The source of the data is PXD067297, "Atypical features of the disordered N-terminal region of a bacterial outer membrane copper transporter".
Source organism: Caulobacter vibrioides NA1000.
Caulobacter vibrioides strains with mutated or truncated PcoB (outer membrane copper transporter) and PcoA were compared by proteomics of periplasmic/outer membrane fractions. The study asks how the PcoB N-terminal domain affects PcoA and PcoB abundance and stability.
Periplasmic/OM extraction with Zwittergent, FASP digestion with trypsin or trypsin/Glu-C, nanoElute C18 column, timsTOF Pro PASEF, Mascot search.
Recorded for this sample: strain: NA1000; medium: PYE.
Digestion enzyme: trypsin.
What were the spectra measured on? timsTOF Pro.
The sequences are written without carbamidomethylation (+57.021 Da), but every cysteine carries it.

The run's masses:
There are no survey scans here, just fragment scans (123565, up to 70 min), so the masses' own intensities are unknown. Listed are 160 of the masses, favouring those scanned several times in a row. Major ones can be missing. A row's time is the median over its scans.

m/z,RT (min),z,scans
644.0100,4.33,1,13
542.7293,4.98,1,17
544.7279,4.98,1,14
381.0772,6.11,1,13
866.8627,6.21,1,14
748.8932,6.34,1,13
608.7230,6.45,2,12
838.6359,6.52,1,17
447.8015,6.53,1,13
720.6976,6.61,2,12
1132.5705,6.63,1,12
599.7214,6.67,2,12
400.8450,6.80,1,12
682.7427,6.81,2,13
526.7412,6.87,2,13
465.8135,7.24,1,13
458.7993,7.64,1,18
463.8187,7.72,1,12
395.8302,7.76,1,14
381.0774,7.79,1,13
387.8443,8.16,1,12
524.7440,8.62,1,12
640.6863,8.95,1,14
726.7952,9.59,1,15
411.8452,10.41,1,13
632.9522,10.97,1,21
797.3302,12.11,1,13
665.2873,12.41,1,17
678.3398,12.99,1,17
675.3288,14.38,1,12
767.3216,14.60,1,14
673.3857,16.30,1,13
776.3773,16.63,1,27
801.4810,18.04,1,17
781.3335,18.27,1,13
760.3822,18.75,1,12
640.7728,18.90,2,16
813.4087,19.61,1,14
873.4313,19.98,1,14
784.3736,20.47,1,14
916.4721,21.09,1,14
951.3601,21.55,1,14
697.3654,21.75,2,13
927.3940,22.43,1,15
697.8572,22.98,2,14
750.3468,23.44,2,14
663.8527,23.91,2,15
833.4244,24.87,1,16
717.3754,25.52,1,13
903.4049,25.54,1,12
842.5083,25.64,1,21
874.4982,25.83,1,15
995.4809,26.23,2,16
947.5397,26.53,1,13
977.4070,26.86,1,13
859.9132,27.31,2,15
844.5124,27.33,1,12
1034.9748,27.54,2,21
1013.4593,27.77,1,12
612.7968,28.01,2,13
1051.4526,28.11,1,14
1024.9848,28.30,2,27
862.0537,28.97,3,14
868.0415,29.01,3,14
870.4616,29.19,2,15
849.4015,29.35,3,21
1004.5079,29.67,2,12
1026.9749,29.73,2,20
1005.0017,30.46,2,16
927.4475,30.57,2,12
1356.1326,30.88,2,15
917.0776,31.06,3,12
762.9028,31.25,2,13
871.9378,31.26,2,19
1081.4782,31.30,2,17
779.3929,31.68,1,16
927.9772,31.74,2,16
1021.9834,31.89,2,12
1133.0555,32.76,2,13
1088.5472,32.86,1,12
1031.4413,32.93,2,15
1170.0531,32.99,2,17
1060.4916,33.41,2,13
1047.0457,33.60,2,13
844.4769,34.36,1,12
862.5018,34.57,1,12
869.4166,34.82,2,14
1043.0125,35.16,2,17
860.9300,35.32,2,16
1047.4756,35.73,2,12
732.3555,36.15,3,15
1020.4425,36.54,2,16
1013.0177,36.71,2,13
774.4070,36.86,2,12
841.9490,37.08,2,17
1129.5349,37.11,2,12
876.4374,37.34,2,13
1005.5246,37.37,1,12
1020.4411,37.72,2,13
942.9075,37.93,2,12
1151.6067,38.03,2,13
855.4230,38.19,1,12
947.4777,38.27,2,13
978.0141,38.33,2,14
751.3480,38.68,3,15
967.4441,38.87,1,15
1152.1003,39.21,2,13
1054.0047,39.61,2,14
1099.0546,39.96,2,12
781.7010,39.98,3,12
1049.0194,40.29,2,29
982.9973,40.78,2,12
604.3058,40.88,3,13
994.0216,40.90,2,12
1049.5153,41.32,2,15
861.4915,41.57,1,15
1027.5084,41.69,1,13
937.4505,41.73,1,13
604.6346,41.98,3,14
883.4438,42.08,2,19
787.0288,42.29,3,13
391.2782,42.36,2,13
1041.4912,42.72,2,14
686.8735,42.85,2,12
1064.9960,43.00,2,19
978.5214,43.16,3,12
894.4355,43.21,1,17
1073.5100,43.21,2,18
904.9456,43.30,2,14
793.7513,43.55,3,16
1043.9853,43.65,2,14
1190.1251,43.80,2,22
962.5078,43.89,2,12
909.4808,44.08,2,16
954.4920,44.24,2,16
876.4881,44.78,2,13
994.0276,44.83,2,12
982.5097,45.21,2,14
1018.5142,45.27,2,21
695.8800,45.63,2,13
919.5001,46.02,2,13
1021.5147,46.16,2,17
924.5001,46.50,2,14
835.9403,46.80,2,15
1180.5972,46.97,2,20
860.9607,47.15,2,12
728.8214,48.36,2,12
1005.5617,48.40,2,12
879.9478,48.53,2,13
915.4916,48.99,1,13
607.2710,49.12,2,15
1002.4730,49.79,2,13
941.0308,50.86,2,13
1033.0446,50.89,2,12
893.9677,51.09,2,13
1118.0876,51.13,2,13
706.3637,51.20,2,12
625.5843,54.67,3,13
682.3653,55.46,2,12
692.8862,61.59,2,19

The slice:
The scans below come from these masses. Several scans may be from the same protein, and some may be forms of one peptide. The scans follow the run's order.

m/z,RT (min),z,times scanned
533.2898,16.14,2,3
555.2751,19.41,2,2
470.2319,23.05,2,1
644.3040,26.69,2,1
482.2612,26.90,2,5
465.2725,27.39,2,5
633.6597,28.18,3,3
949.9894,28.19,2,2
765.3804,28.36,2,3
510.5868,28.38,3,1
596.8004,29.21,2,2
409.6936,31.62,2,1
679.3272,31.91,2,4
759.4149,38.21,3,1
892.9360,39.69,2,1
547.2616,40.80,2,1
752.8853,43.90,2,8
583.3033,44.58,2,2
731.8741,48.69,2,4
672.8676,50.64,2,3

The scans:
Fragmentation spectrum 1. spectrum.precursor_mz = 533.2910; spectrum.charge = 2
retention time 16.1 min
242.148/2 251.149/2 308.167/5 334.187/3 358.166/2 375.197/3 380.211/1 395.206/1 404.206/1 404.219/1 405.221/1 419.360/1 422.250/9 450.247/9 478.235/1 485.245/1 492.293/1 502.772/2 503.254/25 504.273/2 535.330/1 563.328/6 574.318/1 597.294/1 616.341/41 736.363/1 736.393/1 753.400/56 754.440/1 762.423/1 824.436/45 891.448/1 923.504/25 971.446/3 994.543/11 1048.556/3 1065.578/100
ID: AAVAHIQAER (very high)
Fragment annotation: prec 1065.58, y6 753.40, y7 824.44, y5 616.34, y4 503.25, y8 923.50, y9 994.54, a5 422.25, b5 450.25, b6 563.33, y3 375.20, b3 242.15, y3-NH3 358.17, int HI 251.15, b8 762.42, a6 535.33, y7-NH3^2 404.21, y4-H2O 485.25, y6-NH3 736.36

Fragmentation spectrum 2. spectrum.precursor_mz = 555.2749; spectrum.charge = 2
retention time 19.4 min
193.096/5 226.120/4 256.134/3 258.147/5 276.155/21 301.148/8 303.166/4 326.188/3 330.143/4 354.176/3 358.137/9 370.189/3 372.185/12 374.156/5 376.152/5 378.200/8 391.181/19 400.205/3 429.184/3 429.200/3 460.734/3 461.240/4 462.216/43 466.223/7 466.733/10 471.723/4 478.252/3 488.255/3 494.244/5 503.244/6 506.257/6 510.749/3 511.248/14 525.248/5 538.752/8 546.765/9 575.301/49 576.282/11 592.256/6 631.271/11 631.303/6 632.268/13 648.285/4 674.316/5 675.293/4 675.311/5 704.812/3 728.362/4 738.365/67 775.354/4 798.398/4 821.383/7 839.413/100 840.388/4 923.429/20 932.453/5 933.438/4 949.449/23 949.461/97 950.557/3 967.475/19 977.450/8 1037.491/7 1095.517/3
ID: AAQTYLADEK (very high)
Fragment annotation: y7 839.41, y8-H2O 949.46, y6 738.37, y5 575.30, y4 462.22, y2 276.16, y3 391.18, y8 967.48, y9-NH3^2 511.25, b4 372.19, prec-NH3^2 546.77, int TYL 378.20, int AQT 301.15, int QTYL 506.26, b6-NH3 631.30, y3-NH3 374.16, y2-H2O 258.15, b4-H2O 354.18, int LADE 429.20, y9-H2O^2 510.75

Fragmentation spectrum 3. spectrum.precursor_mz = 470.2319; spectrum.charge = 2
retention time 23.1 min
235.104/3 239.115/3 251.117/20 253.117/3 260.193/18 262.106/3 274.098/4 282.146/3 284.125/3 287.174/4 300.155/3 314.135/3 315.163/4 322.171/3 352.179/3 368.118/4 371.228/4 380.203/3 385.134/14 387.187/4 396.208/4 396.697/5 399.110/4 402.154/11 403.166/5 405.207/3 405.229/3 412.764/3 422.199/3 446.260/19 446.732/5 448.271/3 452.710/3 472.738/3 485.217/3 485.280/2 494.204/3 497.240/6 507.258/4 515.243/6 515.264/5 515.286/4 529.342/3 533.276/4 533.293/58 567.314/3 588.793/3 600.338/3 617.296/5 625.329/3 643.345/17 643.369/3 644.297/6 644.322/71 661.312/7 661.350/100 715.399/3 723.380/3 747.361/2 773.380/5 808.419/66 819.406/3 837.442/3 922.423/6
ID: MFQSGELK (very high)
Fragment annotation: y6 661.35, y6-NH3 644.32, y7 808.42, y5 533.29, a2 251.12, y4 446.26, y2 260.19, y6-H2O 643.35, y3-H2O 371.23, y5-H2O 515.29, int SGEL 387.19, b4 494.20, y6-H2O^2 322.17, int GEL 300.16, int GEL-H2O 282.15

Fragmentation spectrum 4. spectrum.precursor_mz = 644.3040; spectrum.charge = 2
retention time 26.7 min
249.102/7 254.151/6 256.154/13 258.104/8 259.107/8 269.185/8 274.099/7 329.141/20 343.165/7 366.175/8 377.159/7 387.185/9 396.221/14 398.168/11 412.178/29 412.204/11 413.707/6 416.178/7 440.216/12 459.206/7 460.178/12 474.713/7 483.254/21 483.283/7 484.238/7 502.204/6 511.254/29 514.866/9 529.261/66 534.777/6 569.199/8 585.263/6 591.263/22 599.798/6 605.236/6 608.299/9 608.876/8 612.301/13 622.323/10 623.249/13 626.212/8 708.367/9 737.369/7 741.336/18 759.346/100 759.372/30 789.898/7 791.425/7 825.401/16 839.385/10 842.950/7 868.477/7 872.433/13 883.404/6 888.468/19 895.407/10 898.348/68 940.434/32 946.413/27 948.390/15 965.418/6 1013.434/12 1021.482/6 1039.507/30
ID: AAADSLPAGADVTE (very high)
Fragment annotation: y8 759.35, b6 529.26, b11 940.43, b12 1039.51, int PAGAD 412.18, b6-H2O 511.25, y6 591.26, b4 329.14, y8-H2O 741.34, b10 825.40, y9 872.43, b5-H2O 398.17, int ADSL 387.19, b7-H2O 608.30, b5 416.18, b12-H2O 1021.48

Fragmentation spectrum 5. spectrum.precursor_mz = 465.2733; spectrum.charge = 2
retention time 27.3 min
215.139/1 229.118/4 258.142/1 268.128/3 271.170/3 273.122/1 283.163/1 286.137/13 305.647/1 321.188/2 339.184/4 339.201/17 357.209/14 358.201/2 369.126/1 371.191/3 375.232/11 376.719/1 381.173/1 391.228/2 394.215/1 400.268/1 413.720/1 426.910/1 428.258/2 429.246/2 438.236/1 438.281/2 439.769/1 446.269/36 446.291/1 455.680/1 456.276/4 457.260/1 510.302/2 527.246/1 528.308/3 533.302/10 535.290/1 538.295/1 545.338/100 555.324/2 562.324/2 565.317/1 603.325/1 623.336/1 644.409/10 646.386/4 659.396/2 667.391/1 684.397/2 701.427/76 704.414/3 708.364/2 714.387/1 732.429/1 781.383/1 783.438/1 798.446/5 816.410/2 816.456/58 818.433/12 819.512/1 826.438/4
ID: LDGVVASIR (very high)
Fragment annotation: y5 545.34, y7 701.43, y8 816.46, y4 446.27, int VVAS 357.21, b3 286.14, y3 375.23, y6 644.41, y8-H2O 798.45, prec-H2O^2 456.28, b2 229.12, y5-NH3 528.31, b3-H2O 268.13, int DGVV 371.19, b6 555.32, y7-NH3 684.40, y4-NH3 429.25, y3-NH3 358.20, y4-H2O 428.26, a3 258.14

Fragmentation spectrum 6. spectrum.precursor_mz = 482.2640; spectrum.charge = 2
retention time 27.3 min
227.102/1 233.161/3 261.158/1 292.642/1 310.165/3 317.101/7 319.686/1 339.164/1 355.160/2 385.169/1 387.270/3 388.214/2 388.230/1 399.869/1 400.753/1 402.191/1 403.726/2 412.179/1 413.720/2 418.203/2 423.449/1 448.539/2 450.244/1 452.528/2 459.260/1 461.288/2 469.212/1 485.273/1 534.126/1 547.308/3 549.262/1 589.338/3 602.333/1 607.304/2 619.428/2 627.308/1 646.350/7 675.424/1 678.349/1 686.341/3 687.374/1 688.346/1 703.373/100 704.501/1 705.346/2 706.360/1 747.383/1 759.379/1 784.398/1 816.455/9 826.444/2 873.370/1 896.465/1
ID: FIGGSDIVR (very high)
Fragment annotation: y7 703.37, y8 816.46, y6 646.35, y3 387.27, y5 589.34, y7-NH3 686.34, a2 233.16, b2 261.16, y4-NH3 485.27

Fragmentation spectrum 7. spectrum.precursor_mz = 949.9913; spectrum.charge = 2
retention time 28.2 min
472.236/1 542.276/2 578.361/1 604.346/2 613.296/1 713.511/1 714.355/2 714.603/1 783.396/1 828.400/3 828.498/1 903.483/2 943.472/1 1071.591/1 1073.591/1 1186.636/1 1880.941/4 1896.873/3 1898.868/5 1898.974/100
ID: IGYHAATNPAIADASGLTR (high)
Fragment annotation: prec 1898.97, b8 828.40, y6 604.35, b5 542.28, y9 903.48, b7 714.36, y11 1071.59, y16^2 783.40

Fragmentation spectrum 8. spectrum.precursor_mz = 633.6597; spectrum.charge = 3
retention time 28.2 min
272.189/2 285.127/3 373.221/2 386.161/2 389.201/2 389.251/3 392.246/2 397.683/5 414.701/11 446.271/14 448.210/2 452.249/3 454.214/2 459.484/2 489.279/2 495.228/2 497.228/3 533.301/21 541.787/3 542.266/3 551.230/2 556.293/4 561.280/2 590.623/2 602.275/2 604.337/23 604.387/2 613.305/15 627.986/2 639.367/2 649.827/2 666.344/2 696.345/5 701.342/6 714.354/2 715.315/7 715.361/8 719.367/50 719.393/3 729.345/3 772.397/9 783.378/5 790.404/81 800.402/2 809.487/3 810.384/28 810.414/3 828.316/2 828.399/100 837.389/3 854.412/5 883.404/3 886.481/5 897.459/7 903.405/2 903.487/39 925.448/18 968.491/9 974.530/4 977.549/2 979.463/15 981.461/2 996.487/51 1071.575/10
Same neutral mass as scan 7, at another charge and at about the same time. Shared peaks include scan 7's b5, b7, b8, y6, y9 and y11.
ID: IGYHAATNPAIADASGLTR (very high)
Fragment annotation: b8 828.40, y8 790.40, b10 996.49, y7 719.37, y9 903.49, b8-H2O 810.38, y6 604.34, y5 533.30, b9 925.45, b6 613.31, b10-NH3 979.46, y4 446.27, b8^2 414.70, y11 1071.58, y8-H2O 772.40, a10 968.49, a9 897.46, b7-H2O 696.35, b18-NH3^2 854.41, y10 974.53, y3 389.25, b5 542.27, y9^2 452.25, a8 800.40, prec-NH3^3 627.99, b7 714.35

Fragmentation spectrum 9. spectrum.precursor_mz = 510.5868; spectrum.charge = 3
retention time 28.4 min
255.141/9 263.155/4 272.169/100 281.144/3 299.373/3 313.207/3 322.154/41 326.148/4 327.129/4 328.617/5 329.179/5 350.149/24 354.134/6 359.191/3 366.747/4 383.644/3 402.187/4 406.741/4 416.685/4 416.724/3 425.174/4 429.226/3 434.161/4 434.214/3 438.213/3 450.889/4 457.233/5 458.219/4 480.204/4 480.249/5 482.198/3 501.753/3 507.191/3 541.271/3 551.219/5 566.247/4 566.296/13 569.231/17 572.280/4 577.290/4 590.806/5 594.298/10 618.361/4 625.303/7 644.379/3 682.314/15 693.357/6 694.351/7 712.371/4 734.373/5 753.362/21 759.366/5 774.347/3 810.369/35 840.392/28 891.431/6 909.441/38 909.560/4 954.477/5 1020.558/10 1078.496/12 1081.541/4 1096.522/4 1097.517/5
ID: YWVGALSGAHTDPR (very high)
Fragment annotation: y2 272.17, a2 322.15, y8 840.39, b2 350.15, y7 753.36, y2-NH3 255.14, y5 625.30, y12^2 590.81, int GALS 329.18, int AHTD 425.17, b11^2 572.28, y11 1081.54, y11^2 541.27

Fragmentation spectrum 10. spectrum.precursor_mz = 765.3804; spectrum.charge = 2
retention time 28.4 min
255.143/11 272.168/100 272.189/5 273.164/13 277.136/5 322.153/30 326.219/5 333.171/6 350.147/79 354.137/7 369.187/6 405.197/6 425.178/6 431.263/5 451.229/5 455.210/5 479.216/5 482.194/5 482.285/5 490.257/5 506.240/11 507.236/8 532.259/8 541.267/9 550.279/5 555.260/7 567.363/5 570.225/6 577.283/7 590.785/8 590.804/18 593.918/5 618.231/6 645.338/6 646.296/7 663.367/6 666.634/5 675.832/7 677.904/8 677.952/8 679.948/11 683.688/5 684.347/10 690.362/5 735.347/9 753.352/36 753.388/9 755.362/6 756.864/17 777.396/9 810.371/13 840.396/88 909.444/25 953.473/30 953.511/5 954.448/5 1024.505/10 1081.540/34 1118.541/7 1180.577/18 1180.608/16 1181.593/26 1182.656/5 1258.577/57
Same neutral mass as scan 9, at another charge and at about the same time. Shared peaks include scan 9's b2, y2, y7, y8, y11, y11^2 and y12^2.
ID: YWVGALSGAHTDPR (very high)
Fragment annotation: y2 272.17, y8 840.40, b2 350.15, b12 1258.58, y7 753.35, y11 1081.54, y9 953.47, a2 322.15, y12^2 590.80, prec-NH3^2 756.86, y12 1180.61, b4 506.24, y2-NH3 255.14, y10 1024.51, b7 777.40, y7-H2O 735.35, y11^2 541.27, y11-H2O^2 532.26, int HTD 354.14, b5 577.28, int AHTD 425.18, y3-H2O 369.19, b6 690.36

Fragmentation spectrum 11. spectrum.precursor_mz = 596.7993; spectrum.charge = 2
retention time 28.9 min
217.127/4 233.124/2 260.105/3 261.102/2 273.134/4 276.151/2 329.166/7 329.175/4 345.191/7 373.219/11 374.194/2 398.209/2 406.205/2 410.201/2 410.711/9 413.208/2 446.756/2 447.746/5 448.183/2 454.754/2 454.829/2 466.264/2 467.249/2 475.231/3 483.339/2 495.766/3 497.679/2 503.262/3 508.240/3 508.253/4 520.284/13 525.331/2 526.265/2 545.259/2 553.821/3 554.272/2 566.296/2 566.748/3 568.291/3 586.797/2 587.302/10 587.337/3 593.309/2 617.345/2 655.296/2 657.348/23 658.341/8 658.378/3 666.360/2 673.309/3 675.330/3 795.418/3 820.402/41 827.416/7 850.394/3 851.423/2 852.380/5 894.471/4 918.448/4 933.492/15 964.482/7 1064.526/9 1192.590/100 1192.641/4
ID: GAMLYHFPTR (very high)
Fragment annotation: prec 1192.59, y6 820.40, y5 657.35, y7 933.49, y4 520.28, y3 373.22, y8 1064.53, y6^2 410.71, y5^2 329.18, b3 260.11, b6 673.31, y9^2 568.29, y4-NH3 503.26, b6-H2O 655.30, y7^2 467.25

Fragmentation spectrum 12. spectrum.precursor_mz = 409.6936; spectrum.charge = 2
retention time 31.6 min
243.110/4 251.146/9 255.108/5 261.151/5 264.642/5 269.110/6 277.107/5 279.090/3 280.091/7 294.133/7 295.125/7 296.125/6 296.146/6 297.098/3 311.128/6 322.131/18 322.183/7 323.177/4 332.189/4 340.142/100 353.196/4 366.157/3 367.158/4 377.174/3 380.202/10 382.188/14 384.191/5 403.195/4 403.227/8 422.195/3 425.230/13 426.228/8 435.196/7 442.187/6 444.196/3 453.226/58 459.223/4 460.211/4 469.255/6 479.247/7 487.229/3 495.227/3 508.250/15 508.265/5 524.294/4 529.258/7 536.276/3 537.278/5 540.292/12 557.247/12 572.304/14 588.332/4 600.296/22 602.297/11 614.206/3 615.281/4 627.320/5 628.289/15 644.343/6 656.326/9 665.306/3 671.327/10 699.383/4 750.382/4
ID: AMHLFAE (high)
Fragment annotation: b3 340.14, b4 453.23, b5 600.30, b3-H2O 322.13, int MHL 382.19, a4 425.23, b6 671.33, y4 479.25, int MHLF 529.26, int HLFA 469.26

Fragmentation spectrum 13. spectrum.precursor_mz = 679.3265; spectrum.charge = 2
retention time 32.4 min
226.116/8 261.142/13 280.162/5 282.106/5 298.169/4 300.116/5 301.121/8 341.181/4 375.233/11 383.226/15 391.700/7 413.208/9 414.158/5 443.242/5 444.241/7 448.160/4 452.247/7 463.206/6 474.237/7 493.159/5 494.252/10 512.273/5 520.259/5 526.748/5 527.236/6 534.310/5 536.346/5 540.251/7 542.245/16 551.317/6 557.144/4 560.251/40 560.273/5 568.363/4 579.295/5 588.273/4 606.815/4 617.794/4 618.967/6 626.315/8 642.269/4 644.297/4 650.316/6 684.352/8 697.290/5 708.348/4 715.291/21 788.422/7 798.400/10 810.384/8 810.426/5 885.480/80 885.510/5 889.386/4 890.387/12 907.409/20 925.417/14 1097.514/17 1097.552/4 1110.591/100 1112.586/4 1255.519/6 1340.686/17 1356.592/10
ID: TAPISVDNPSDLE (high)
Fragment annotation: y5 560.25, b11 1097.51, y5-H2O 542.25, b4 383.23, y2 261.14, b8 798.40, b7 684.35, int PISVDN 626.32, b5-H2O 452.25, b6-H2O 551.32, y4 463.21, int DNPS 414.16, int PSD-H2O 282.11, int PSD 300.12

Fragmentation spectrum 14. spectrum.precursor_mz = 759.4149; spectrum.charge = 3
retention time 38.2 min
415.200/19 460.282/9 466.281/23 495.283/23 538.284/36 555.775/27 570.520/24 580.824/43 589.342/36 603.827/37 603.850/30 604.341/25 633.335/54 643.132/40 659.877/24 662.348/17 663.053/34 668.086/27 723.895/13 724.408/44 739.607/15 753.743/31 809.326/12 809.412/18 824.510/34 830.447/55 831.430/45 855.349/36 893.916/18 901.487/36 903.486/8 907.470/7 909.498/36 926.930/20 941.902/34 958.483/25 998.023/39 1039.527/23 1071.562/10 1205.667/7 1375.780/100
ID: LLGARPDPSQGLLGAAPSDVVSR (high)
Fragment annotation: b14 1375.78, y8 830.45, b11-NH3^2 538.28, y9 901.49, prec-NH3^3 753.74, y10 958.48, b13^2 659.88, y6 662.35, b15^2 723.90, y11 1071.56, y4 460.28, b12 1205.67

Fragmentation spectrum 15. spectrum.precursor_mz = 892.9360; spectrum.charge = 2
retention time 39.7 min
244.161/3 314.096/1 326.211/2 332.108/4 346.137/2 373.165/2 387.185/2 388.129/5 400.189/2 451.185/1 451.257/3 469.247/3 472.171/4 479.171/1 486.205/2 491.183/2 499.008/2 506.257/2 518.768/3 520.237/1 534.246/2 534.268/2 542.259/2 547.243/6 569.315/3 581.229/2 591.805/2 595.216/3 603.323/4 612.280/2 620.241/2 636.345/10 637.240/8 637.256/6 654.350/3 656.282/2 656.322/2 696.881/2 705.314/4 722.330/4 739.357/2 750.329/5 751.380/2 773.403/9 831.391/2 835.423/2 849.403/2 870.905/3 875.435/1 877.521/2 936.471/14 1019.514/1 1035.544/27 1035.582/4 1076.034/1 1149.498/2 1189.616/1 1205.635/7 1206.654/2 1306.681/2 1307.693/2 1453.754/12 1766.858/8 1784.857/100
ID: DTDFTGIVYHANYLR (very high)
Fragment annotation: prec 1784.86, y8 1035.54, y7 936.47, y12 1453.75, y5 636.35, y6 773.40, b6 637.24, y10 1205.64, b7 750.33, a7 722.33, y10^2 603.32, b3 332.11, y11 iso1 1307.69, y11 1306.68, int YHAN 486.21, y14^2 835.42, b8 849.40, b10 1149.50, b8-H2O 831.39, b3-H2O 314.10, b4 479.17

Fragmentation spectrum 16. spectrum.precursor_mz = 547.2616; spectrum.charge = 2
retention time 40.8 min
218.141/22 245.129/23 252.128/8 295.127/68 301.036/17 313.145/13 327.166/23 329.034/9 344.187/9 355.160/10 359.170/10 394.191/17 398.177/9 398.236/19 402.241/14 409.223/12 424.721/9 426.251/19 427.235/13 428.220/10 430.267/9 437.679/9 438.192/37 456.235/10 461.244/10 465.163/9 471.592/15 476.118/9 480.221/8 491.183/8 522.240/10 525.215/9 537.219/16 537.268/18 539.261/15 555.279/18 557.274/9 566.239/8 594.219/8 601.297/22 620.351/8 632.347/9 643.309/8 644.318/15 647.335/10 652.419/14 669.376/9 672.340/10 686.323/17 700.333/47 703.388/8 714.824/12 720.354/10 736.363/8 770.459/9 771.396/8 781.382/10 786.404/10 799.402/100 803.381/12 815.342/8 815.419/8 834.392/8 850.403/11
ID: MIEPTAGVFE (high)
Fragment annotation: b8 799.40, y2 295.13, b7 700.33, b2 245.13, int PTAG 327.17, y3 394.19, b8-H2O 781.38, y7 720.35, b6 643.31

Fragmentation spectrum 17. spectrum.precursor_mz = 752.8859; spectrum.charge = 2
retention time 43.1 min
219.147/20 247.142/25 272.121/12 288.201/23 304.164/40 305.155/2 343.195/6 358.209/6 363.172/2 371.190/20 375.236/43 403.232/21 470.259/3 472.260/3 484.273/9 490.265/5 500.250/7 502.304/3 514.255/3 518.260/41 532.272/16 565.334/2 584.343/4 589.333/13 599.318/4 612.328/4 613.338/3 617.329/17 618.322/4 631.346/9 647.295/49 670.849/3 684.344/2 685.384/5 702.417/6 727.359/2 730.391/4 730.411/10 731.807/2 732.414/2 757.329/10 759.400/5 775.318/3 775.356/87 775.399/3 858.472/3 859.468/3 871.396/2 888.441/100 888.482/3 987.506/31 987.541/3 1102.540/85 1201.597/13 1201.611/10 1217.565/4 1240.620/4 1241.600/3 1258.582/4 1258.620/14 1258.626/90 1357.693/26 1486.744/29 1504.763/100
ID: FVGVDVLQDEDLR (very high)
Fragment annotation: y7 888.44, prec 1504.76, y11 1258.63, y6 775.36, b10 1102.54, y5 647.30, a4 375.24, b5 518.26, b3 304.16, y8 987.51, y12 1357.69, b2 247.14, y2 288.20, b4 403.23, a2 219.15, int VGVD 371.19, b6 617.33, y4 532.27, a6 589.33, int GVD 272.12, y10 1201.61, b7 730.41, b5-H2O 500.25, a7 702.42, a5 490.27, b6-H2O 599.32, y11-H2O 1240.62, b11 1217.57, y11-NH3 1241.60, b8 858.47, y4-H2O 514.26

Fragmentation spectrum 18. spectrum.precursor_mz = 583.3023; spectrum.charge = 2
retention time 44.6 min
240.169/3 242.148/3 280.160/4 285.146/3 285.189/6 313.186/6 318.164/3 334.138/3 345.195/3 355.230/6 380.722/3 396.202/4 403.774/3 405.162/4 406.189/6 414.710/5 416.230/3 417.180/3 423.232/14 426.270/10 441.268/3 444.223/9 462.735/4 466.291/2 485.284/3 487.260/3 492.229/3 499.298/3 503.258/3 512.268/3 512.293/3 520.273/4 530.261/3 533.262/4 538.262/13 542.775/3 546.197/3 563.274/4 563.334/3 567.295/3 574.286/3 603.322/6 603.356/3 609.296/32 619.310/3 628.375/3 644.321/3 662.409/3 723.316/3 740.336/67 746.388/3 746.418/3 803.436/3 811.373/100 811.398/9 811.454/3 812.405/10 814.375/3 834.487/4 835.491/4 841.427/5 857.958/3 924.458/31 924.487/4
ID: GALLAMADTFR (very high)
Fragment annotation: y7 811.37, y6 740.34, y5 609.30, y8 924.46, y3 423.23, y4 538.26, b5 426.27, y7^2 406.19, b4 355.23, y8^2 462.74, b3 242.15, y6-NH3 723.32

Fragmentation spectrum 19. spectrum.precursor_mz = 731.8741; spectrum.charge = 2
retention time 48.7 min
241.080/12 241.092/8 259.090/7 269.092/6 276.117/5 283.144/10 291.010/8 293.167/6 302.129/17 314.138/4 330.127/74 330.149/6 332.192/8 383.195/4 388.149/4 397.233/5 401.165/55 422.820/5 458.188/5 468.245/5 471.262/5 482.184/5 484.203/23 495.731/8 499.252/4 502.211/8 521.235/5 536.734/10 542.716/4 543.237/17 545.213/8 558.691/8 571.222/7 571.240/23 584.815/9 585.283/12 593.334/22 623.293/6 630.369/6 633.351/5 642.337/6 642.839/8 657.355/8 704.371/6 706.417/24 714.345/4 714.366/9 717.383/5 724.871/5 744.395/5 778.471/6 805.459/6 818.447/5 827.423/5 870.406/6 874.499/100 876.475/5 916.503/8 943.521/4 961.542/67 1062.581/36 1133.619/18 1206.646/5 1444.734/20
ID: [+42.0106]-TDAATSPALDFIAK (very high)
Fragment annotation: y8 874.50, b3 330.13, y9 961.54, b4 401.17, y10 1062.58, y6 706.42, b6-H2O 571.24, b5-H2O 484.20, y5 593.33, y11 1133.62, a3 302.13, b2-H2O 241.08, int PALDFI 657.36, int FIA 332.19, b5 502.21, b2 259.09, b9 870.41, y9-H2O 943.52

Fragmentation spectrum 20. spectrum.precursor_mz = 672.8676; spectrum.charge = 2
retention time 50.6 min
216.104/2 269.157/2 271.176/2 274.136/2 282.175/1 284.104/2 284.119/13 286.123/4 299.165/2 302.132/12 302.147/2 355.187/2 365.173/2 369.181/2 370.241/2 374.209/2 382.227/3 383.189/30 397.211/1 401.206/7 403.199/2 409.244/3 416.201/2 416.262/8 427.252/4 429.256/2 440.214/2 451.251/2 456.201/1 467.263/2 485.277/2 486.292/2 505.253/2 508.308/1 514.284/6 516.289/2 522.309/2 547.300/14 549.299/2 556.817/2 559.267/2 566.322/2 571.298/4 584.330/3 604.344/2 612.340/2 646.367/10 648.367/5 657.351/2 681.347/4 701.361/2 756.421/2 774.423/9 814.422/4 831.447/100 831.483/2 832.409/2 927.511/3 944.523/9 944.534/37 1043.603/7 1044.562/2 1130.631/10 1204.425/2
ID: DVSVLGQVMQLR (very high)
Fragment annotation: y7 831.45, y8 944.53, b4-H2O 383.19, y4 547.30, b3-H2O 284.12, b3 302.13, y5 646.37, y10 1130.63, y6 774.42, y3 416.26, y9 1043.60, b4 401.21, b5 514.28, b6 571.30, y7-NH3 814.42, b7-H2O 681.35, y8-NH3 927.51, a3 274.14, y10-H2O^2 556.82, y9^2 522.31, a5 486.29, y2-NH3 271.18

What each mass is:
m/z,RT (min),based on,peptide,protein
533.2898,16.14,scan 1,AAVAHIQAER,AcrR-family transcriptional regulator (A0A0H3CD48)
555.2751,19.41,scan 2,AAQTYLADEK,"Peptidase, M16 family (A0A0H3CCX1)"
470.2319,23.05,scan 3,MFQSGELK,Glutaredoxin (A0A0H3CA63)
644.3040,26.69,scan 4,AAADSLPAGADVTE,AcrR-family transcriptional regulator (A0A0H3CD48)
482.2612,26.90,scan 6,FIGGSDIVR,Glutaredoxin (A0A0H3CA63)
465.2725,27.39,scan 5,LDGVVASIR,"Peptidase, M16 family (A0A0H3CCX1)"
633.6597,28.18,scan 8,IGYHAATNPAIADASGLTR,AcrR-family transcriptional regulator (A0A0H3CD48)
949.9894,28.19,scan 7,IGYHAATNPAIADASGLTR,AcrR-family transcriptional regulator (A0A0H3CD48)
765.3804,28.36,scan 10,YWVGALSGAHTDPR,"Peptidase, M16 family (A0A0H3CCX1)"
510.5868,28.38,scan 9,YWVGALSGAHTDPR,"Peptidase, M16 family (A0A0H3CCX1)"
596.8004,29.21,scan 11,GAMLYHFPTR,AcrR-family transcriptional regulator (A0A0H3CD48)
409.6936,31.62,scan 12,AMHLFAE,AcrR-family transcriptional regulator (A0A0H3CD48)
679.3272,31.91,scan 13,TAPISVDNPSDLE,3-deoxy-manno-octulosonate cytidylyltransferase (A0A0H3CB80)
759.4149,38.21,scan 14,LLGARPDPSQGLLGAAPSDVVSR,"DNA polymerase III, delta' subunit (A0A0H3C919)"
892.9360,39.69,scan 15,DTDFTGIVYHANYLR,Short-chain acyl-CoA hydrolase (A0A0H3CC32)
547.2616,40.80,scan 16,MIEPTAGVFE,Short-chain acyl-CoA hydrolase (A0A0H3CC32)
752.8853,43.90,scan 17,FVGVDVLQDEDLR,Glutaredoxin (A0A0H3CA63)
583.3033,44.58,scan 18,GALLAMADTFR,"DNA polymerase III, delta' subunit (A0A0H3C919)"
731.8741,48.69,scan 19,[+42.0106]-TDAATSPALDFIAK,Glutaredoxin (A0A0H3CA63)
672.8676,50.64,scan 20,DVSVLGQVMQLR,"Peptidase, M16 family (A0A0H3CCX1)"

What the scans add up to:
- Scans 1, 4, 7, 8, 11 and 12: 5 peptides of AcrR-family transcriptional regulator (CCNA_03453, A0A0H3CD48). These scans cover residues 24-59, 65-74 and 80-93 of its 209 residues.
- Scans 2, 5, 9, 10 and 20: 4 peptides of Peptidase, M16 family (CCNA_02721, A0A0H3CCX1). These scans cover residues 819-830, 872-880, 916-929 and 952-961 of its 976 residues.
- Scans 3, 6, 17 and 19: 4 peptides of Glutaredoxin (CCNA_02591, A0A0H3CA63). These scans cover residues 2-15, 52-64, 85-93 and 95-102 of its 113 residues.
- Scans 14 and 18: 2 peptides of DNA polymerase III, delta' subunit (CCNA_01899, A0A0H3C919). These scans cover residues 58-80 and 247-257 of its 336 residues.
- Scans 15 and 16: 2 peptides of Short-chain acyl-CoA hydrolase (CCNA_03342, A0A0H3CC32). These scans cover residues 1-10 and 24-38 of its 147 residues.